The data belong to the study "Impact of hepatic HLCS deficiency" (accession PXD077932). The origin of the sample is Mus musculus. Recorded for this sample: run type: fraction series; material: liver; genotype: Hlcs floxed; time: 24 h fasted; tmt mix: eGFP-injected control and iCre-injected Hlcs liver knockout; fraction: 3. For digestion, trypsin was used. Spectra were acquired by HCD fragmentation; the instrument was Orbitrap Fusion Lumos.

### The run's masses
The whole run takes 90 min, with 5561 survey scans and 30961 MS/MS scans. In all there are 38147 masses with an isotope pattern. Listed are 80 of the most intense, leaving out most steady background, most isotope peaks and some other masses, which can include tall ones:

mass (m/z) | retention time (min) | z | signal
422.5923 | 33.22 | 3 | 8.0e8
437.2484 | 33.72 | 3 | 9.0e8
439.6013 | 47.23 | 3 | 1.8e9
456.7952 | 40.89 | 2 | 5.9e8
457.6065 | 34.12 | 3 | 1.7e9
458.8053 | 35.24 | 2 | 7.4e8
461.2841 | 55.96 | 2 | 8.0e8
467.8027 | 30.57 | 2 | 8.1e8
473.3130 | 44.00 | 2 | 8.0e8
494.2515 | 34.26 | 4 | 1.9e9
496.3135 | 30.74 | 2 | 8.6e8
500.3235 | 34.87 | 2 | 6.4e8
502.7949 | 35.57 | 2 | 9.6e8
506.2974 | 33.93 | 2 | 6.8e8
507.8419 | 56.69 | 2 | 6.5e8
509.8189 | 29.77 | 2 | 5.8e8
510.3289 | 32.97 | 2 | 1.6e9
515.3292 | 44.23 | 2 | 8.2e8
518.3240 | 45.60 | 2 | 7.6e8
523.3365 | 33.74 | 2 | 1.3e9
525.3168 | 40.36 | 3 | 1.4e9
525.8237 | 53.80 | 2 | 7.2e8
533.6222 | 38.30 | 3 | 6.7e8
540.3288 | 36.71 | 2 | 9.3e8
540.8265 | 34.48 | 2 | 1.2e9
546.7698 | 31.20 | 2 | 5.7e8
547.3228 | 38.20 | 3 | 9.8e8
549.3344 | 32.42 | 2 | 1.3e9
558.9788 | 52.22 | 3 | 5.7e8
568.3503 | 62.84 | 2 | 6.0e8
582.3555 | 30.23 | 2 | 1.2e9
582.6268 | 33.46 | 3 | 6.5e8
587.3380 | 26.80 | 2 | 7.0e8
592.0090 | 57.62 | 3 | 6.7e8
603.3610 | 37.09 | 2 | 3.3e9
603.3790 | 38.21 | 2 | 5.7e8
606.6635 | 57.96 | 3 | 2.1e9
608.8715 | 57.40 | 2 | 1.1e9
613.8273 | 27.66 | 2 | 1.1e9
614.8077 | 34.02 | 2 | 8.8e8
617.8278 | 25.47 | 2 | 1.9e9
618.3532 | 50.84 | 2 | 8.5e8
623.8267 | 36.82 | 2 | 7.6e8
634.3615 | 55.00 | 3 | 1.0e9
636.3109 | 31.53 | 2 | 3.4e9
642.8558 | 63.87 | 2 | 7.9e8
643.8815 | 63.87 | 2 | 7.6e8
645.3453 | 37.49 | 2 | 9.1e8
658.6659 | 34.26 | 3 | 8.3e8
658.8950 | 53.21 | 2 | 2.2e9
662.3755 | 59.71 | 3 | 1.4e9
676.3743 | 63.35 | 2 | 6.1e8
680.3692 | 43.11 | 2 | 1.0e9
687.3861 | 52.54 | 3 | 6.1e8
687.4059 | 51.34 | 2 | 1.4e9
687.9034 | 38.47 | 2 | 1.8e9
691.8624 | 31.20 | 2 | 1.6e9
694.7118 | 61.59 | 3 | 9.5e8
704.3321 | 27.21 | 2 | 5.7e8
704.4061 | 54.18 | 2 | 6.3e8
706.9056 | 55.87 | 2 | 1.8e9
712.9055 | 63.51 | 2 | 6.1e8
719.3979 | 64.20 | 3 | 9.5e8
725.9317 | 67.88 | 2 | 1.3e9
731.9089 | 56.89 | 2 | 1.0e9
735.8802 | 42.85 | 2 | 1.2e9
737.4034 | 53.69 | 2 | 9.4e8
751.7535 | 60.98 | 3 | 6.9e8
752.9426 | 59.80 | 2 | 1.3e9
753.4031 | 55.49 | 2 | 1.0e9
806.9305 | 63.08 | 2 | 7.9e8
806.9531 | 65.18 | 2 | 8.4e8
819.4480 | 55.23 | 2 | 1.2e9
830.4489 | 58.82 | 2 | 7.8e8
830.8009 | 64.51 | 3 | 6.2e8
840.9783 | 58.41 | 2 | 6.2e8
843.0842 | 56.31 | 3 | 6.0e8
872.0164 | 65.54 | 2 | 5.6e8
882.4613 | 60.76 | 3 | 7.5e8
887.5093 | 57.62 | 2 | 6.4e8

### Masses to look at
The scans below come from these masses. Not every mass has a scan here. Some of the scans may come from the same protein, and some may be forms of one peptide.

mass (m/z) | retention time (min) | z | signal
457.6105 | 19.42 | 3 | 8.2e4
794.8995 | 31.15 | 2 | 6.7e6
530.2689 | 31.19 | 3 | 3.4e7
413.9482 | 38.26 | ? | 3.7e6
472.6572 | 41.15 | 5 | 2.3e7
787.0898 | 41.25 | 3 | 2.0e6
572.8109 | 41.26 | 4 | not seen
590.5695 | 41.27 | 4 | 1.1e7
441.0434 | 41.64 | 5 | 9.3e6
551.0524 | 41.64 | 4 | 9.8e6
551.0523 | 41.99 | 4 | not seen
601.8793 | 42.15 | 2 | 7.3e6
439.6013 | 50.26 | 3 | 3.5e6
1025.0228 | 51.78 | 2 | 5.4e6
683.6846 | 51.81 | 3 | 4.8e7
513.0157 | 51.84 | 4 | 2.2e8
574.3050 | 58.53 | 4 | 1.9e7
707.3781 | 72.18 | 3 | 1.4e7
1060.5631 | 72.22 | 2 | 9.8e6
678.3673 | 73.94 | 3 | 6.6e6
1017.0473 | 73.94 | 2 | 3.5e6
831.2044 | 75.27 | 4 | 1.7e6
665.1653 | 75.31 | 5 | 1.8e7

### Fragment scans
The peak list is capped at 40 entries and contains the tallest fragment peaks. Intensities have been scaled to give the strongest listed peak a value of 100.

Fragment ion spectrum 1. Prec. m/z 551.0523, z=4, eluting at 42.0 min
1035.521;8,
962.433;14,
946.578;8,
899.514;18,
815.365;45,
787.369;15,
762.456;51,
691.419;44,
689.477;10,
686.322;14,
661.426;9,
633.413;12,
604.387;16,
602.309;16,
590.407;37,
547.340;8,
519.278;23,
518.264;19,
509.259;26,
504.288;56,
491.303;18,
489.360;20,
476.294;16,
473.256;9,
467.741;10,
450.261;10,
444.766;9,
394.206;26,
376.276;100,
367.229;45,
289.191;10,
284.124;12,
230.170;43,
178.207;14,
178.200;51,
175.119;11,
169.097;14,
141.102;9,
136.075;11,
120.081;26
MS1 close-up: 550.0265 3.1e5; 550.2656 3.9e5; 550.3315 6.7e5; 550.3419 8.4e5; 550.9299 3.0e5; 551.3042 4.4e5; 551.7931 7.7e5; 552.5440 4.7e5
Fragment annotation: 376.28 y1 +K(+229.16), 491.30 y2 +D, 604.39 y3 +L, 691.42 y4 +S, 762.46 y5 +A, 899.51 y6 +H, 450.26 y6++, 367.23 b1 +(+229.16)-H, 504.29 b2 +H, 394.21 b5++ +PAD, 467.74 b6++ +F, 1035.52 b7 +T, 518.26 b7++, 602.31 b9++ +PA, 509.26 b7-H2O++, 476.29 a2, 141.10 int PA-CO, 169.10 int PA, 284.12 int PAD, 120.08 imm(F), 230.17 intact tag
Candidate: (+229.16)-HHPADFTPAVHASLDK(+229.16)
Est. probability: 99%
Other possibilities: none found
Protein: Hemoglobin subunit alpha (Hba, P01942) (or a close relative)

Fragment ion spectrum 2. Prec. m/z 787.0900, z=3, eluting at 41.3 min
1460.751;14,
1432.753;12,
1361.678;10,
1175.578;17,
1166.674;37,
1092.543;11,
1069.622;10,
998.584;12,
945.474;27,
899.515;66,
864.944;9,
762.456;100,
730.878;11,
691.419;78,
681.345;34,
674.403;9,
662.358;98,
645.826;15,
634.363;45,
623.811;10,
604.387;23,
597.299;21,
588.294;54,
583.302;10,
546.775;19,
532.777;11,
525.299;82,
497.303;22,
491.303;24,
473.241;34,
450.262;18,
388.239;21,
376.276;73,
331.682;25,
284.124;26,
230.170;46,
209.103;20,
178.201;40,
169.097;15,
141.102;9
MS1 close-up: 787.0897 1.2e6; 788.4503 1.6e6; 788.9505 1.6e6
Relative to scan 1, the neutral mass is about 158.07 Da heavier. The peaks in common include scan 1's y1, y2, y3, y4, y5, y6 and y6++. Shifted by that mass, divided by the ion's charge: that scan's b1 to 525.30 (b3 here), b2 to 662.36 (b4 here), b5++ to 473.24 (b7++ here), b6++ to 546.78 (b8++ here), b7++ to 597.30 (b9++ here).
Fragment annotation: 376.28 y1 +K(+229.16), 491.30 y2 +D, 604.39 y3 +L, 691.42 y4 +S, 762.46 y5 +A, 899.52 y6 +H, 450.26 y6++, 998.58 y7 +V, 1069.62 y8 +A, 1166.67 y9 +P, 634.36 y10++ +T, 388.24 b2 +(+229.16)-AS, 525.30 b3 +H, 662.36 b4 +H, 331.68 b4++, 945.47 b7 +PAD, 473.24 b7++, 1092.54 b8 +F, 546.78 b8++, 597.30 b9++ +T, 645.83 b10++ +P, 1361.68 b11 +A, 681.35 b11++, 1460.75 b12 +V, 730.88 b12++, 1175.58 b9-H2O, 588.29 b9-H2O++, 497.30 a3, 1432.75 a12, 141.10 int PA-CO, 169.10 int PA, 209.10 int HA, 284.12 int PAD, 230.17 intact tag
Candidate: (+229.16)-ASHHPADFTPAVHASLDK(+229.16)
Est. probability: 99%
Other possibilities: none found
Protein: Hemoglobin subunit alpha (Hba, P01942) (or a close relative)

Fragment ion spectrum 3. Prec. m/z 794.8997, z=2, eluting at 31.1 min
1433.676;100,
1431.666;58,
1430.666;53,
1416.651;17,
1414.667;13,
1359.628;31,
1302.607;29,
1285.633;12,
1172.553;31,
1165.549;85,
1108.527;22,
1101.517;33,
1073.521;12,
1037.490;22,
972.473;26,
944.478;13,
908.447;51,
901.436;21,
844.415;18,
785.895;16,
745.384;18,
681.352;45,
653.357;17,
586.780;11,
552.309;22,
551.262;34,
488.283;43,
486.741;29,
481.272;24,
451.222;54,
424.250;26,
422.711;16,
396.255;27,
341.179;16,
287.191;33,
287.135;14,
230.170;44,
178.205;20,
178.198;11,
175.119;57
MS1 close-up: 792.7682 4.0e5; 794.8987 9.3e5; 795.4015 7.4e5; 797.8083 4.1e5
Fragment annotation: 175.12 y1 +R, 488.28 y4 +ALE, 745.38 y7 +GAE, 908.45 y8 +Y, 1037.49 y9 +E, 1108.53 y10 +A, 1165.55 y11 +G, 1302.61 y12 +H, 287.19 b1 +(+229.16)-G, 424.25 b2 +H, 481.27 b3 +G, 552.31 b4 +A, 681.35 b5 +E, 844.42 b6 +Y, 422.71 b6++, 901.44 b7 +G, 451.22 b7++, 972.47 b8 +A, 486.74 b8++, 1101.52 b9 +E, 551.26 b9++, 1172.55 b10 +A, 586.78 b10++, 1285.63 b11 +L, 1414.67 b12 +E, 287.14 y2-NH3, 396.26 a2, 653.36 a5, 944.48 a8, 1073.52 a9, 785.90 parent-H2O++, 230.17 intact tag
Candidate: (+229.16)-GHGAEYGAEALER
Est. probability: 99%
Other possibilities: none found
Protein: Hemoglobin subunit alpha (Hba, P01942) (or a close relative)

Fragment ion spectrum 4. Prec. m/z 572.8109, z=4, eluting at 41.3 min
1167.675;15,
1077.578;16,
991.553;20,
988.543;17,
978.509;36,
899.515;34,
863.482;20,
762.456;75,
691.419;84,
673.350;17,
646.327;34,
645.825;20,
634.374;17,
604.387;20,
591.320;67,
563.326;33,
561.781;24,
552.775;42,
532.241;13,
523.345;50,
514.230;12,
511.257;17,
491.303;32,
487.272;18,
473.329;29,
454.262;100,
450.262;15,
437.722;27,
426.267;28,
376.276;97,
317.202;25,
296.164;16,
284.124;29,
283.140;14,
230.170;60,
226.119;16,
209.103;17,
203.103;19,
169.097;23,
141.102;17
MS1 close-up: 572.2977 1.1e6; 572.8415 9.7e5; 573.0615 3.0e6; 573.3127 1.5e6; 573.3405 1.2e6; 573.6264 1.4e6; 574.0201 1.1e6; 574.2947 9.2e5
Relative to scan 2, this peptide measures about 71.03 Da lighter. The peaks in common include that scan's y1, y2, y3, y4, y5, y6 and y6++. Shifted by that mass, divided by the ion's charge: scan 2's b2 to 317.20 (b1 here), b3 to 454.26 (b2 here), b4 to 591.32 (b3 here), b4++ to 296.16 (b3++ here), b7++ to 437.72 (b6++ here).
Fragment annotation: 376.28 y1 +K(+229.16), 491.30 y2 +D, 604.39 y3 +L, 691.42 y4 +S, 762.46 y5 +A, 899.52 y6 +H, 450.26 y6++, 317.20 b1 +(+229.16)-S, 454.26 b2 +H, 591.32 b3 +H, 296.16 b3++, 437.72 b6++ +PAD, 511.26 b7++ +F, 561.78 b8++ +T, 645.83 b10++ +PA, 552.78 b8-H2O++, 426.27 a2, 563.33 a3, 141.10 int PA-CO, 169.10 int PA, 209.10 int HA, 284.12 int PAD, 532.24 int PADFT, 230.17 intact tag
Candidate: (+229.16)-SHHPADFTPAVHASLDK(+229.16)
Est. probability: 99%
Other possibilities: none found
Protein: Hemoglobin subunit alpha (Hba, P01942) (or a close relative)

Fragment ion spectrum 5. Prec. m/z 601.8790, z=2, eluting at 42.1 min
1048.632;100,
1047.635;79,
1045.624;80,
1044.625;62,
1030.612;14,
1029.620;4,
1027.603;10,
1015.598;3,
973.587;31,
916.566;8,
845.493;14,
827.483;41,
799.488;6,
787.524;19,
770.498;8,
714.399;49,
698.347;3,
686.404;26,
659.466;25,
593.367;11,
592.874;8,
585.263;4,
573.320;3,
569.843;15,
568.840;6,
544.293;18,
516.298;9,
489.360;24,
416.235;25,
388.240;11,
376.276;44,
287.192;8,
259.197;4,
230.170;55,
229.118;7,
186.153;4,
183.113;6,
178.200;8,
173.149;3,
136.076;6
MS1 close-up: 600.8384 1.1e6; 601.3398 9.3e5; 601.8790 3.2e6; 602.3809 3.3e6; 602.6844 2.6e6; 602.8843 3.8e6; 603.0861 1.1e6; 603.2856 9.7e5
Fragment annotation: 376.28 y1 +K(+229.16), 489.36 y2 +L, 659.47 y4 +GL, 787.52 y5 +Q, 916.57 y6 +E, 287.19 b1 +(+229.16)-G, 416.24 b2 +E, 544.29 b3 +Q, 714.40 b5 +GL, 827.48 b6 +L, 770.50 y5-NH3, 259.20 a1, 388.24 a2, 516.30 a3, 686.40 a5, 799.49 a6, 592.87 parent-H2O++, 593.37 parent-NH3++, 230.17 intact tag
Candidate: (+229.16)-GEQGLLK(+229.16)
Est. probability: 75%
Other possibilities: other [25%]
Protein: Isoform 2 of Tumor protein D52 (Tpd52, Q62393-2) (or a close relative), if the peptide is right

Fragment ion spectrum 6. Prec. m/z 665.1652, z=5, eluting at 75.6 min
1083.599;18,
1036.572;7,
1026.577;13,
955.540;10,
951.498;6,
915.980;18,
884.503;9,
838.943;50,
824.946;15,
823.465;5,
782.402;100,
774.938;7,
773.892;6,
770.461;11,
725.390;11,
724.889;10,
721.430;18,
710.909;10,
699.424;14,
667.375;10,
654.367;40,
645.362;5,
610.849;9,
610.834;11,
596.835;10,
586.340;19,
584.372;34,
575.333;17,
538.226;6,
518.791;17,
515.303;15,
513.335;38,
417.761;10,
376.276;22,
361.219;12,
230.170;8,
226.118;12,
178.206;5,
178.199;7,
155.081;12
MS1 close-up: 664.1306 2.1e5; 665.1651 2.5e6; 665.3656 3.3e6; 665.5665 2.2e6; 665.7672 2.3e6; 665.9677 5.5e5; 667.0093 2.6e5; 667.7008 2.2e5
Fragment annotation: 376.28 y1 +K(+229.16), 513.34 y2 +H, 584.37 y3 +A, 721.43 y4 +H, 361.22 y4++, 417.76 y5++ +L, 1036.57 y7 +SD, 518.79 y7++, 575.33 y8++ +L, 610.85 y9++ +A, 654.37 y10++ +S, 710.91 y11++ +L, 774.94 y13++ +GA, 823.47 y14++ +P, 515.30 b3 +(+229.16)-VAD, 586.34 b4 +A, 699.42 b5 +L, 770.46 b6 +A, 884.50 b7 +N, 955.54 b8 +A, 1026.58 b9 +A, 1083.60 b10 +G, 610.83 b11++ +H, 667.38 b12++ +L, 724.89 b13++ +D, 782.40 b14++ +D, 838.94 b15++ +L, 915.98 b17++ +PG, 951.50 b18++ +A, 645.36 y10-H2O++, 773.89 b14-NH3++, 155.08 int PG, 226.12 int PGA, 230.17 intact tag, 725.39 b13++ 13C
Candidate: (+229.16)-VADALANAAGHLDDLPGALSALSDLHAHK(+229.16)
Est. probability: 99%
Other possibilities: none found
Protein: a variant or close relative of Hemoglobin subunit alpha (Hba, P01942)

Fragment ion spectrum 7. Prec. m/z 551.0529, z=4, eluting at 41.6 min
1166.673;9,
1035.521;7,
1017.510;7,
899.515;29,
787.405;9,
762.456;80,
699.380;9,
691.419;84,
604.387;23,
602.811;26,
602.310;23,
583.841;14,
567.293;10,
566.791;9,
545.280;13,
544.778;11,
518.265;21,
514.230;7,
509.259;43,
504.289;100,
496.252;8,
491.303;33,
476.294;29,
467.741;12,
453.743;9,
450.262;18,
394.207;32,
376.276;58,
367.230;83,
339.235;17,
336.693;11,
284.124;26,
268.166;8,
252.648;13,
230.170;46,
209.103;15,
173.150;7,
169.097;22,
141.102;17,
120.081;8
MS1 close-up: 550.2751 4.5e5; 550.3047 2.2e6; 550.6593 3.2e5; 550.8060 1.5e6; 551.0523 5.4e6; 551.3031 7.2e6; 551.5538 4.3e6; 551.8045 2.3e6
Same precursor as scan 1 and at about the same time. Recurring here: scan 1's b9++, y1, y2, y3, y4, y5, y6 and y6++.
Fragment annotation: 376.28 y1 +K(+229.16), 491.30 y2 +D, 604.39 y3 +L, 691.42 y4 +S, 762.46 y5 +A, 899.52 y6 +H, 450.26 y6++, 1166.67 y9 +PAV, 583.84 y9++, 367.23 b1 +(+229.16)-H, 504.29 b2 +H, 252.65 b2++, 336.69 b4++ +PA, 787.41 b5 +D, 394.21 b5++, 467.74 b6++ +F, 1035.52 b7 +T, 518.27 b7++, 566.79 b8++ +P, 602.31 b9++ +A, 699.38 y11-NH3++, 1017.51 b7-H2O, 509.26 b7-H2O++, 339.24 a1, 476.29 a2, 141.10 int PA-CO, 169.10 int PA, 209.10 int HA, 268.17 int PAV, 284.12 int PAD, 120.08 imm(F), 230.17 intact tag, 567.29 b8++ 13C, 602.81 b9++ 13C
Candidate: (+229.16)-HHPADFTPAVHASLDK(+229.16)
Est. probability: 99%
Other possibilities: none found
Protein: Hemoglobin subunit alpha (Hba, P01942) (or a close relative)

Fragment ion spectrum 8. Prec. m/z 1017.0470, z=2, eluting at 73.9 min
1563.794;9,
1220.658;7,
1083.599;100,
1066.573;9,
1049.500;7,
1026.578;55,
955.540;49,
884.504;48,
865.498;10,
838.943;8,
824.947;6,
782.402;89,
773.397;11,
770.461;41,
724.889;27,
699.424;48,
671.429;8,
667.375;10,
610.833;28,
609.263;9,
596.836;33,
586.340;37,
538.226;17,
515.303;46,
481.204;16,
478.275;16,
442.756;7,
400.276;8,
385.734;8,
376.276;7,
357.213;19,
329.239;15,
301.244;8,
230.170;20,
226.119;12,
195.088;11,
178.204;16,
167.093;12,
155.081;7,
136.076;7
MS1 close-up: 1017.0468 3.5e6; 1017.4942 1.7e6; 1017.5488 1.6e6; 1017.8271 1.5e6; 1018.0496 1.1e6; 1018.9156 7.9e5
Relative to scan 6, the neutral mass is about 1288.71 Da lighter. Shared peaks include scan 6's b8, b9, b10, b11++, b12++, b13++, b14++ and b15++.
Fragment annotation: 357.21 y4, 329.24 b1 +(+229.16)-V, 400.28 b2 +A, 515.30 b3 +D, 586.34 b4 +A, 699.42 b5 +L, 770.46 b6 +A, 884.50 b7 +N, 955.54 b8 +A, 1026.58 b9 +A, 1083.60 b10 +G, 1220.66 b11 +H, 610.83 b11++, 667.38 b12++ +L, 724.89 b13++ +D, 1563.79 b14 +D, 782.40 b14++, 838.94 b15++ +L, 1066.57 b10-NH3, 773.40 b14-H2O++, 301.24 a1, 671.43 a5, 155.08 int PG, 167.09 int GH-CO, 195.09 int GH, 226.12 int PGA, 481.20 int HLDD, 230.17 intact tag
Candidate: (+229.16)-VADALANAAGHLDDLPGAL
Est. probability: 99%
Other possibilities: none found
Protein: a variant or close relative of Hemoglobin subunit alpha (Hba, P01942)

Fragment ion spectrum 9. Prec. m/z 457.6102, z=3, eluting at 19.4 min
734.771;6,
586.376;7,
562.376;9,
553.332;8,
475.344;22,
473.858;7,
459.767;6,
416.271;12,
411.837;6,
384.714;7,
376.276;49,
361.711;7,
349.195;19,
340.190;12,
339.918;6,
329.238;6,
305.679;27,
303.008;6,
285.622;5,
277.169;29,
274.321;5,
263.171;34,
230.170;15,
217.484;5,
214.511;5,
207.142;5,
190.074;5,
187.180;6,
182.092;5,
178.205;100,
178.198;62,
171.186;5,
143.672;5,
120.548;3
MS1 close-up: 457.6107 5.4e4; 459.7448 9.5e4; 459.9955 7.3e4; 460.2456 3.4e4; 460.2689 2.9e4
Fragment annotation: 376.28 y1 +K(+229.16), 475.34 y2 +V, 329.24 b1 +(+229.16)-V, 416.27 b2 +S, 553.33 b3 +H, 277.17 b3++, 305.68 b4++ +G, 349.20 b5++ +S, 384.71 b6++ +A, 586.38 y3-NH3, 340.19 b5-H2O++, 230.17 intact tag
Candidate: (+229.16)-VSHGSAQVK(+229.16)
Est. probability: 99%
Other possibilities: none found
Protein: Hemoglobin subunit alpha (Hba, P01942) (or a close relative)

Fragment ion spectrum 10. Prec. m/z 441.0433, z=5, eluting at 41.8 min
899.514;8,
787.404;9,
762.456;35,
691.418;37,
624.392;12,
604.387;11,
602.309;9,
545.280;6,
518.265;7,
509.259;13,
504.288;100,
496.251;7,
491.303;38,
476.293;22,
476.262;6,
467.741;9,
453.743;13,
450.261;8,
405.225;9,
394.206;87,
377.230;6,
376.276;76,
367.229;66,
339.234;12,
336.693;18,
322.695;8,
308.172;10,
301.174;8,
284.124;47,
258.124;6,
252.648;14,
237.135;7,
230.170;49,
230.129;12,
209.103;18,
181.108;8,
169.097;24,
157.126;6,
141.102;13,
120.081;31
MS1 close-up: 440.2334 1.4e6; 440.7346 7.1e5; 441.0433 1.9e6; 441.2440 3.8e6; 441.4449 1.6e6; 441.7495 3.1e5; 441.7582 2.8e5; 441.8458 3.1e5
The same neutral mass as scan 1, at another charge and at about the same time. The peaks in common include that scan's b9++, y1, y2, y3, y4, y5, y6 and y6++.
Fragment annotation: 376.28 y1 +K(+229.16), 491.30 y2 +D, 604.39 y3 +L, 691.42 y4 +S, 762.46 y5 +A, 899.51 y6 +H, 450.26 y6++, 367.23 b1 +(+229.16)-H, 504.29 b2 +H, 252.65 b2++, 301.17 b3++ +P, 336.69 b4++ +A, 787.40 b5 +D, 394.21 b5++, 467.74 b6++ +F, 518.27 b7++ +T, 602.31 b9++ +PA, 509.26 b7-H2O++, 339.23 a1, 476.29 a2, 141.10 int PA-CO, 169.10 int PA, 181.11 int HA-CO, 209.10 int HA, 237.14 int VH, 284.12 int PAD, 308.17 int AVH, 405.23 int PAVH, 476.26 int PAVHA, 120.08 imm(F), 230.17 intact tag
Candidate: (+229.16)-HHPADFTPAVHASLDK(+229.16)
Est. probability: 99%
Other possibilities: none found
Protein: Hemoglobin subunit alpha (Hba, P01942) (or a close relative)

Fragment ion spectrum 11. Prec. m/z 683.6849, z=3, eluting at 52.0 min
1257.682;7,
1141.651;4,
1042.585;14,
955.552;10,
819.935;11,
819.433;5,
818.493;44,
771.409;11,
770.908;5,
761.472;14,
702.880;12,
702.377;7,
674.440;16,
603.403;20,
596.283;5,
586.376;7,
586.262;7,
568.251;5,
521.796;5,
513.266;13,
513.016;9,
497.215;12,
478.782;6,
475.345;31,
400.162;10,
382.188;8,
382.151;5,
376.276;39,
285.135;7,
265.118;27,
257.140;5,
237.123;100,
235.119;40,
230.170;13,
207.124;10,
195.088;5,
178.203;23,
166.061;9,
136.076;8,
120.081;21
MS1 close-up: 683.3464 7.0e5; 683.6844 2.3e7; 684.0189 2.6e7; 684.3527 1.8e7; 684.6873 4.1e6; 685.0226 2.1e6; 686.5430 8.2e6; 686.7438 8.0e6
Fragment annotation: 376.28 y1 +K(+229.16), 475.35 y2 +V, 603.40 y3 +Q, 674.44 y4 +A, 761.47 y5 +S, 818.49 y6 +G, 955.55 y7 +H, 1042.59 y8 +S, 521.80 y8++, 1141.65 y9 +V, 702.38 y11++ +FD, 770.91 y12++ +H, 819.43 y13++ +P, 265.12 b2 +TY, 586.38 y3-NH3, 237.12 a2, 195.09 int HG, 207.12 int PH-CO, 235.12 int PH, 257.14 int HF-CO, 285.14 int HF, 382.19 int FPH, 400.16 int HFD, 497.22 int PHFD, 596.28 int PHFDV, 120.08 imm(F), 136.08 imm(Y), 230.17 intact tag, 702.88 y11++ 13C
Candidate: TYFPHFDVSHGSAQVK(+229.16)
Est. probability: 99%
Other possibilities: none found
Protein: Hemoglobin subunit alpha (Hba, P01942) (or a close relative)

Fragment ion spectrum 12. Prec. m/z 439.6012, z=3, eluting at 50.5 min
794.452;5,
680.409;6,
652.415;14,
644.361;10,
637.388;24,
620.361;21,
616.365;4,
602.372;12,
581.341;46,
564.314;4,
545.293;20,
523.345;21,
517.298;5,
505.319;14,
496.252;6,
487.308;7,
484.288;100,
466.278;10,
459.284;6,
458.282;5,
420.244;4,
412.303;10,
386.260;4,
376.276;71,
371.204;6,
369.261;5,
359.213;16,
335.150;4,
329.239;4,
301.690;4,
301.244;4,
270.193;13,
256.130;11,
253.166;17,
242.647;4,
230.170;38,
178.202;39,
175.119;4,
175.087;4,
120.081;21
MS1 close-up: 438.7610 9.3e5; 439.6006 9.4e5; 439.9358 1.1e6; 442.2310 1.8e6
Fragment annotation: 376.28 y1 +K(+229.16), 523.35 y2 +F, 637.39 y3 +N, 270.19 b2 +LR, 369.26 b3 +V, 484.29 b4 +D, 242.65 b4++, 581.34 b5 +P, 680.41 b6 +V, 794.45 b7 +N, 620.36 y3-NH3, 253.17 b2-NH3, 466.28 b4-H2O, 564.31 b5-NH3, 652.42 a6, 371.20 int RVD, 120.08 imm(F), 230.17 intact tag
Candidate: LRVDPVNFK(+229.16)
Est. probability: 99%
Other possibilities: none found
Protein: Hemoglobin subunit alpha (Hba, P01942) (or a close relative)

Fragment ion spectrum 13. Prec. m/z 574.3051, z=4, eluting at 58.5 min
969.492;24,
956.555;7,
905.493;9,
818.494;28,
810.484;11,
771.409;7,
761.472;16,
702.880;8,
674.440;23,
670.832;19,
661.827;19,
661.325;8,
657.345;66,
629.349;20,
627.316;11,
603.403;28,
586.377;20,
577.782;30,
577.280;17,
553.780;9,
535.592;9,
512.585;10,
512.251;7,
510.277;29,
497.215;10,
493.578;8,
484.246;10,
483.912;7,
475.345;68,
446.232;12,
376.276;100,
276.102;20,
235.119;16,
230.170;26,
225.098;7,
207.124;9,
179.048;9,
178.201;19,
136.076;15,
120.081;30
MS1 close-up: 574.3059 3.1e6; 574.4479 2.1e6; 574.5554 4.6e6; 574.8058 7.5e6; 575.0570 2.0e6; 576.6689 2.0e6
Fragment annotation: no ion series assigned
Candidate: no reliable match

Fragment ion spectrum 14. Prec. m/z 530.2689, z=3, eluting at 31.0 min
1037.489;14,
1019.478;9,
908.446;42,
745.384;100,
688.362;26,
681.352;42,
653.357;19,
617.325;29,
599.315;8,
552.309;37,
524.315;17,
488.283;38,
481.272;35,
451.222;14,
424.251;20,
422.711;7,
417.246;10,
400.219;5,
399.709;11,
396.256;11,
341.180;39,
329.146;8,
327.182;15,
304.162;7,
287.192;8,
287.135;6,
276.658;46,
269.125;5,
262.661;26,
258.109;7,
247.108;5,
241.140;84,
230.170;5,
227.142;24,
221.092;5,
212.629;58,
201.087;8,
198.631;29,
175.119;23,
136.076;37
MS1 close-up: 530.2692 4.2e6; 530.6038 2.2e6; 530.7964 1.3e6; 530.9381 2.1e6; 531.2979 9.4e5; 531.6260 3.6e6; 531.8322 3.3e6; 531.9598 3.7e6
Same neutral mass as scan 3, at another charge and at about the same time. Shared peaks include that scan's b5, b6++, b7++, y1, y4, y7, y8 and y9.
Fragment annotation: 175.12 y1 +R, 304.16 y2 +E, 417.25 y3 +L, 488.28 y4 +A, 617.33 y5 +E, 688.36 y6 +A, 745.38 y7 +G, 908.45 y8 +Y, 1037.49 y9 +E, 287.19 b1 +(+229.16)-G, 424.25 b2 +H, 212.63 b2++, 481.27 b3 +G, 241.14 b3++, 552.31 b4 +A, 276.66 b4++, 681.35 b5 +E, 341.18 b5++, 422.71 b6++ +Y, 451.22 b7++ +G, 287.14 y2-NH3, 400.22 y3-NH3, 599.32 y5-H2O, 1019.48 y9-H2O, 396.26 a2, 524.32 a4, 653.36 a5, 201.09 int AE, 221.09 int YG, 258.11 int GAE, 329.15 int GAEA, 136.08 imm(Y), 230.17 intact tag
Candidate: (+229.16)-GHGAEYGAEALER
Est. probability: 99%
Other possibilities: none found
Protein: Hemoglobin subunit alpha (Hba, P01942) (or a close relative)

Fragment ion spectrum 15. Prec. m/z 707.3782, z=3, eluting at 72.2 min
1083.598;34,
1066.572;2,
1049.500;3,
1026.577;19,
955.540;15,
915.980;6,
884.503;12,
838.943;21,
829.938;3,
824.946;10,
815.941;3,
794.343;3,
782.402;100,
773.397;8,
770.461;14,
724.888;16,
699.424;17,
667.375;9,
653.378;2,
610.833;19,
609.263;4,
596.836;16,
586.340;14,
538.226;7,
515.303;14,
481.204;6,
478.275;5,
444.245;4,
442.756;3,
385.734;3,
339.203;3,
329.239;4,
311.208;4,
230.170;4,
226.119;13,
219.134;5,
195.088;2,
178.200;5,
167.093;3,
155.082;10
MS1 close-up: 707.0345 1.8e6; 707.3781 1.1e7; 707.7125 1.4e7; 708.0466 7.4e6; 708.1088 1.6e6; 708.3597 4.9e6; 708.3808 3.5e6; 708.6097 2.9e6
Relative to scan 8, this peptide measures about 87.03 Da heavier. Shared peaks include scan 8's b8, b9, b10, b11++, b12++, b13++, b14++ and b15++. Shifted by that mass: scan 8's y4 to 444.25 (y5 here).
Fragment annotation: 219.13 y2 +LS, 444.25 y5 +PGA, 329.24 b1 +(+229.16)-V, 515.30 b3 +AD, 586.34 b4 +A, 699.42 b5 +L, 770.46 b6 +A, 884.50 b7 +N, 955.54 b8 +A, 1026.58 b9 +A, 1083.60 b10 +G, 610.83 b11++ +H, 667.38 b12++ +L, 724.89 b13++ +D, 782.40 b14++ +D, 838.94 b15++ +L, 915.98 b17++ +PG, 1066.57 b10-NH3, 773.40 b14-H2O++, 829.94 b15-H2O++, 155.08 int PG, 167.09 int GH-CO, 195.09 int GH, 226.12 int PGA, 339.20 int LPGA, 481.20 int HLDD, 230.17 intact tag
Candidate: (+229.16)-VADALANAAGHLDDLPGALS
Est. probability: 99%
Other possibilities: none found
Protein: a variant or close relative of Hemoglobin subunit alpha (Hba, P01942)

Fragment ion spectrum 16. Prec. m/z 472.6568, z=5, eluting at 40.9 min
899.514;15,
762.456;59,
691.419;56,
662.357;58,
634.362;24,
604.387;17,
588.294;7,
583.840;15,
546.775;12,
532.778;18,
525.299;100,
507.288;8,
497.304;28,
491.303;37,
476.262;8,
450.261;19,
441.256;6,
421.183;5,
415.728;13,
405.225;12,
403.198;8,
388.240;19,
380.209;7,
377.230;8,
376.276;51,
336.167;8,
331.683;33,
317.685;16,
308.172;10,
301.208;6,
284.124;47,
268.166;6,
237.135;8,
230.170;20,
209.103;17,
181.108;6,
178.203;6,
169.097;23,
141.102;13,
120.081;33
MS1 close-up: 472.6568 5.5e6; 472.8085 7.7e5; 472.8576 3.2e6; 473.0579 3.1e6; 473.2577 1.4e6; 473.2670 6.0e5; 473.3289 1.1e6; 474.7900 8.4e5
Same neutral mass as scan 2, at another charge and at about the same time. Recurring here: that scan's y1, y2, y3, y4, y5, y6, y6++ and y10++.
Fragment annotation: 376.28 y1 +K(+229.16), 491.30 y2 +D, 604.39 y3 +L, 691.42 y4 +S, 762.46 y5 +A, 899.51 y6 +H, 450.26 y6++, 583.84 y9++ +PAV, 634.36 y10++ +T, 301.21 b1 +(+229.16)-A, 388.24 b2 +S, 525.30 b3 +H, 662.36 b4 +H, 331.68 b4++, 380.21 b5++ +P, 415.73 b6++ +A, 546.78 b8++ +DF, 441.26 y6-H2O++, 507.29 b3-H2O, 588.29 b9-H2O++, 497.30 a3, 141.10 int PA-CO, 169.10 int PA, 181.11 int HA-CO, 209.10 int HA, 237.14 int VH, 268.17 int PAV, 284.12 int PAD, 308.17 int AVH, 405.23 int PAVH, 421.18 int HPAD, 476.26 int PAVHA, 120.08 imm(F), 230.17 intact tag
Candidate: (+229.16)-ASHHPADFTPAVHASLDK(+229.16)
Est. probability: 99%
Other possibilities: none found
Protein: Hemoglobin subunit alpha (Hba, P01942) (or a close relative)

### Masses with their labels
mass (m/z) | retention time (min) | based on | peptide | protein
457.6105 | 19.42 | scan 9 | (+229.16)-VSHGSAQVK(+229.16) | Hba (or a close relative)
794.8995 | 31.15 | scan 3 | (+229.16)-GHGAEYGAEALER | Hba (or a close relative)
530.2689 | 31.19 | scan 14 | (+229.16)-GHGAEYGAEALER | Hba (or a close relative)
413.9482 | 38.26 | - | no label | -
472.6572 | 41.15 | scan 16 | (+229.16)-ASHHPADFTPAVHASLDK(+229.16) | Hba (or a close relative)
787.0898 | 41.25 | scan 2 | (+229.16)-ASHHPADFTPAVHASLDK(+229.16) | Hba (or a close relative)
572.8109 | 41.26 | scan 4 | (+229.16)-SHHPADFTPAVHASLDK(+229.16) | Hba (or a close relative)
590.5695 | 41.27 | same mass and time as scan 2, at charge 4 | (+229.16)-ASHHPADFTPAVHASLDK(+229.16) | Hba (or a close relative)
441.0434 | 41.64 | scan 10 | (+229.16)-HHPADFTPAVHASLDK(+229.16) | Hba (or a close relative)
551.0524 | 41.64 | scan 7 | (+229.16)-HHPADFTPAVHASLDK(+229.16) | Hba (or a close relative)
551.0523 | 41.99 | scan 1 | (+229.16)-HHPADFTPAVHASLDK(+229.16) | Hba (or a close relative)
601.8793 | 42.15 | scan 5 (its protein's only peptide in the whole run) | (+229.16)-GEQGLLK(+229.16) (uncertain) | Tpd52 (or a close relative), if the peptide is right (rests on one peptide)
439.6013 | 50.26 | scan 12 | LRVDPVNFK(+229.16) | Hba (or a close relative)
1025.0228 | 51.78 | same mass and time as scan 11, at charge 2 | TYFPHFDVSHGSAQVK(+229.16) | Hba (or a close relative)
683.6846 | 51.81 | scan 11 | TYFPHFDVSHGSAQVK(+229.16) | Hba (or a close relative)
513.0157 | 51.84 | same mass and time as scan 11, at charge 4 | TYFPHFDVSHGSAQVK(+229.16) | Hba (or a close relative)
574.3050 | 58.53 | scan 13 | no label | -
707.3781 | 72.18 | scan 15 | (+229.16)-VADALANAAGHLDDLPGALS | a variant or close relative of Hba
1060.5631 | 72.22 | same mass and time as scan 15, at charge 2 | (+229.16)-VADALANAAGHLDDLPGALS | a variant or close relative of Hba
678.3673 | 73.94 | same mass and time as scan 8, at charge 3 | (+229.16)-VADALANAAGHLDDLPGAL | a variant or close relative of Hba
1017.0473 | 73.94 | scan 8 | (+229.16)-VADALANAAGHLDDLPGAL | a variant or close relative of Hba
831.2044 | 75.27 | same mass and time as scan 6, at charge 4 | (+229.16)-VADALANAAGHLDDLPGALSALSDLHAHK(+229.16) | a variant or close relative of Hba
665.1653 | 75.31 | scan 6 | (+229.16)-VADALANAAGHLDDLPGALSALSDLHAHK(+229.16) | a variant or close relative of Hba

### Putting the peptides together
- Scans 1, 2, 3, 4, 6, 7, 8, 9, 10, 11, 12, 14, 15 and 16: 10 peptides of Hemoglobin subunit alpha (Hba, P01942) or of its close relatives.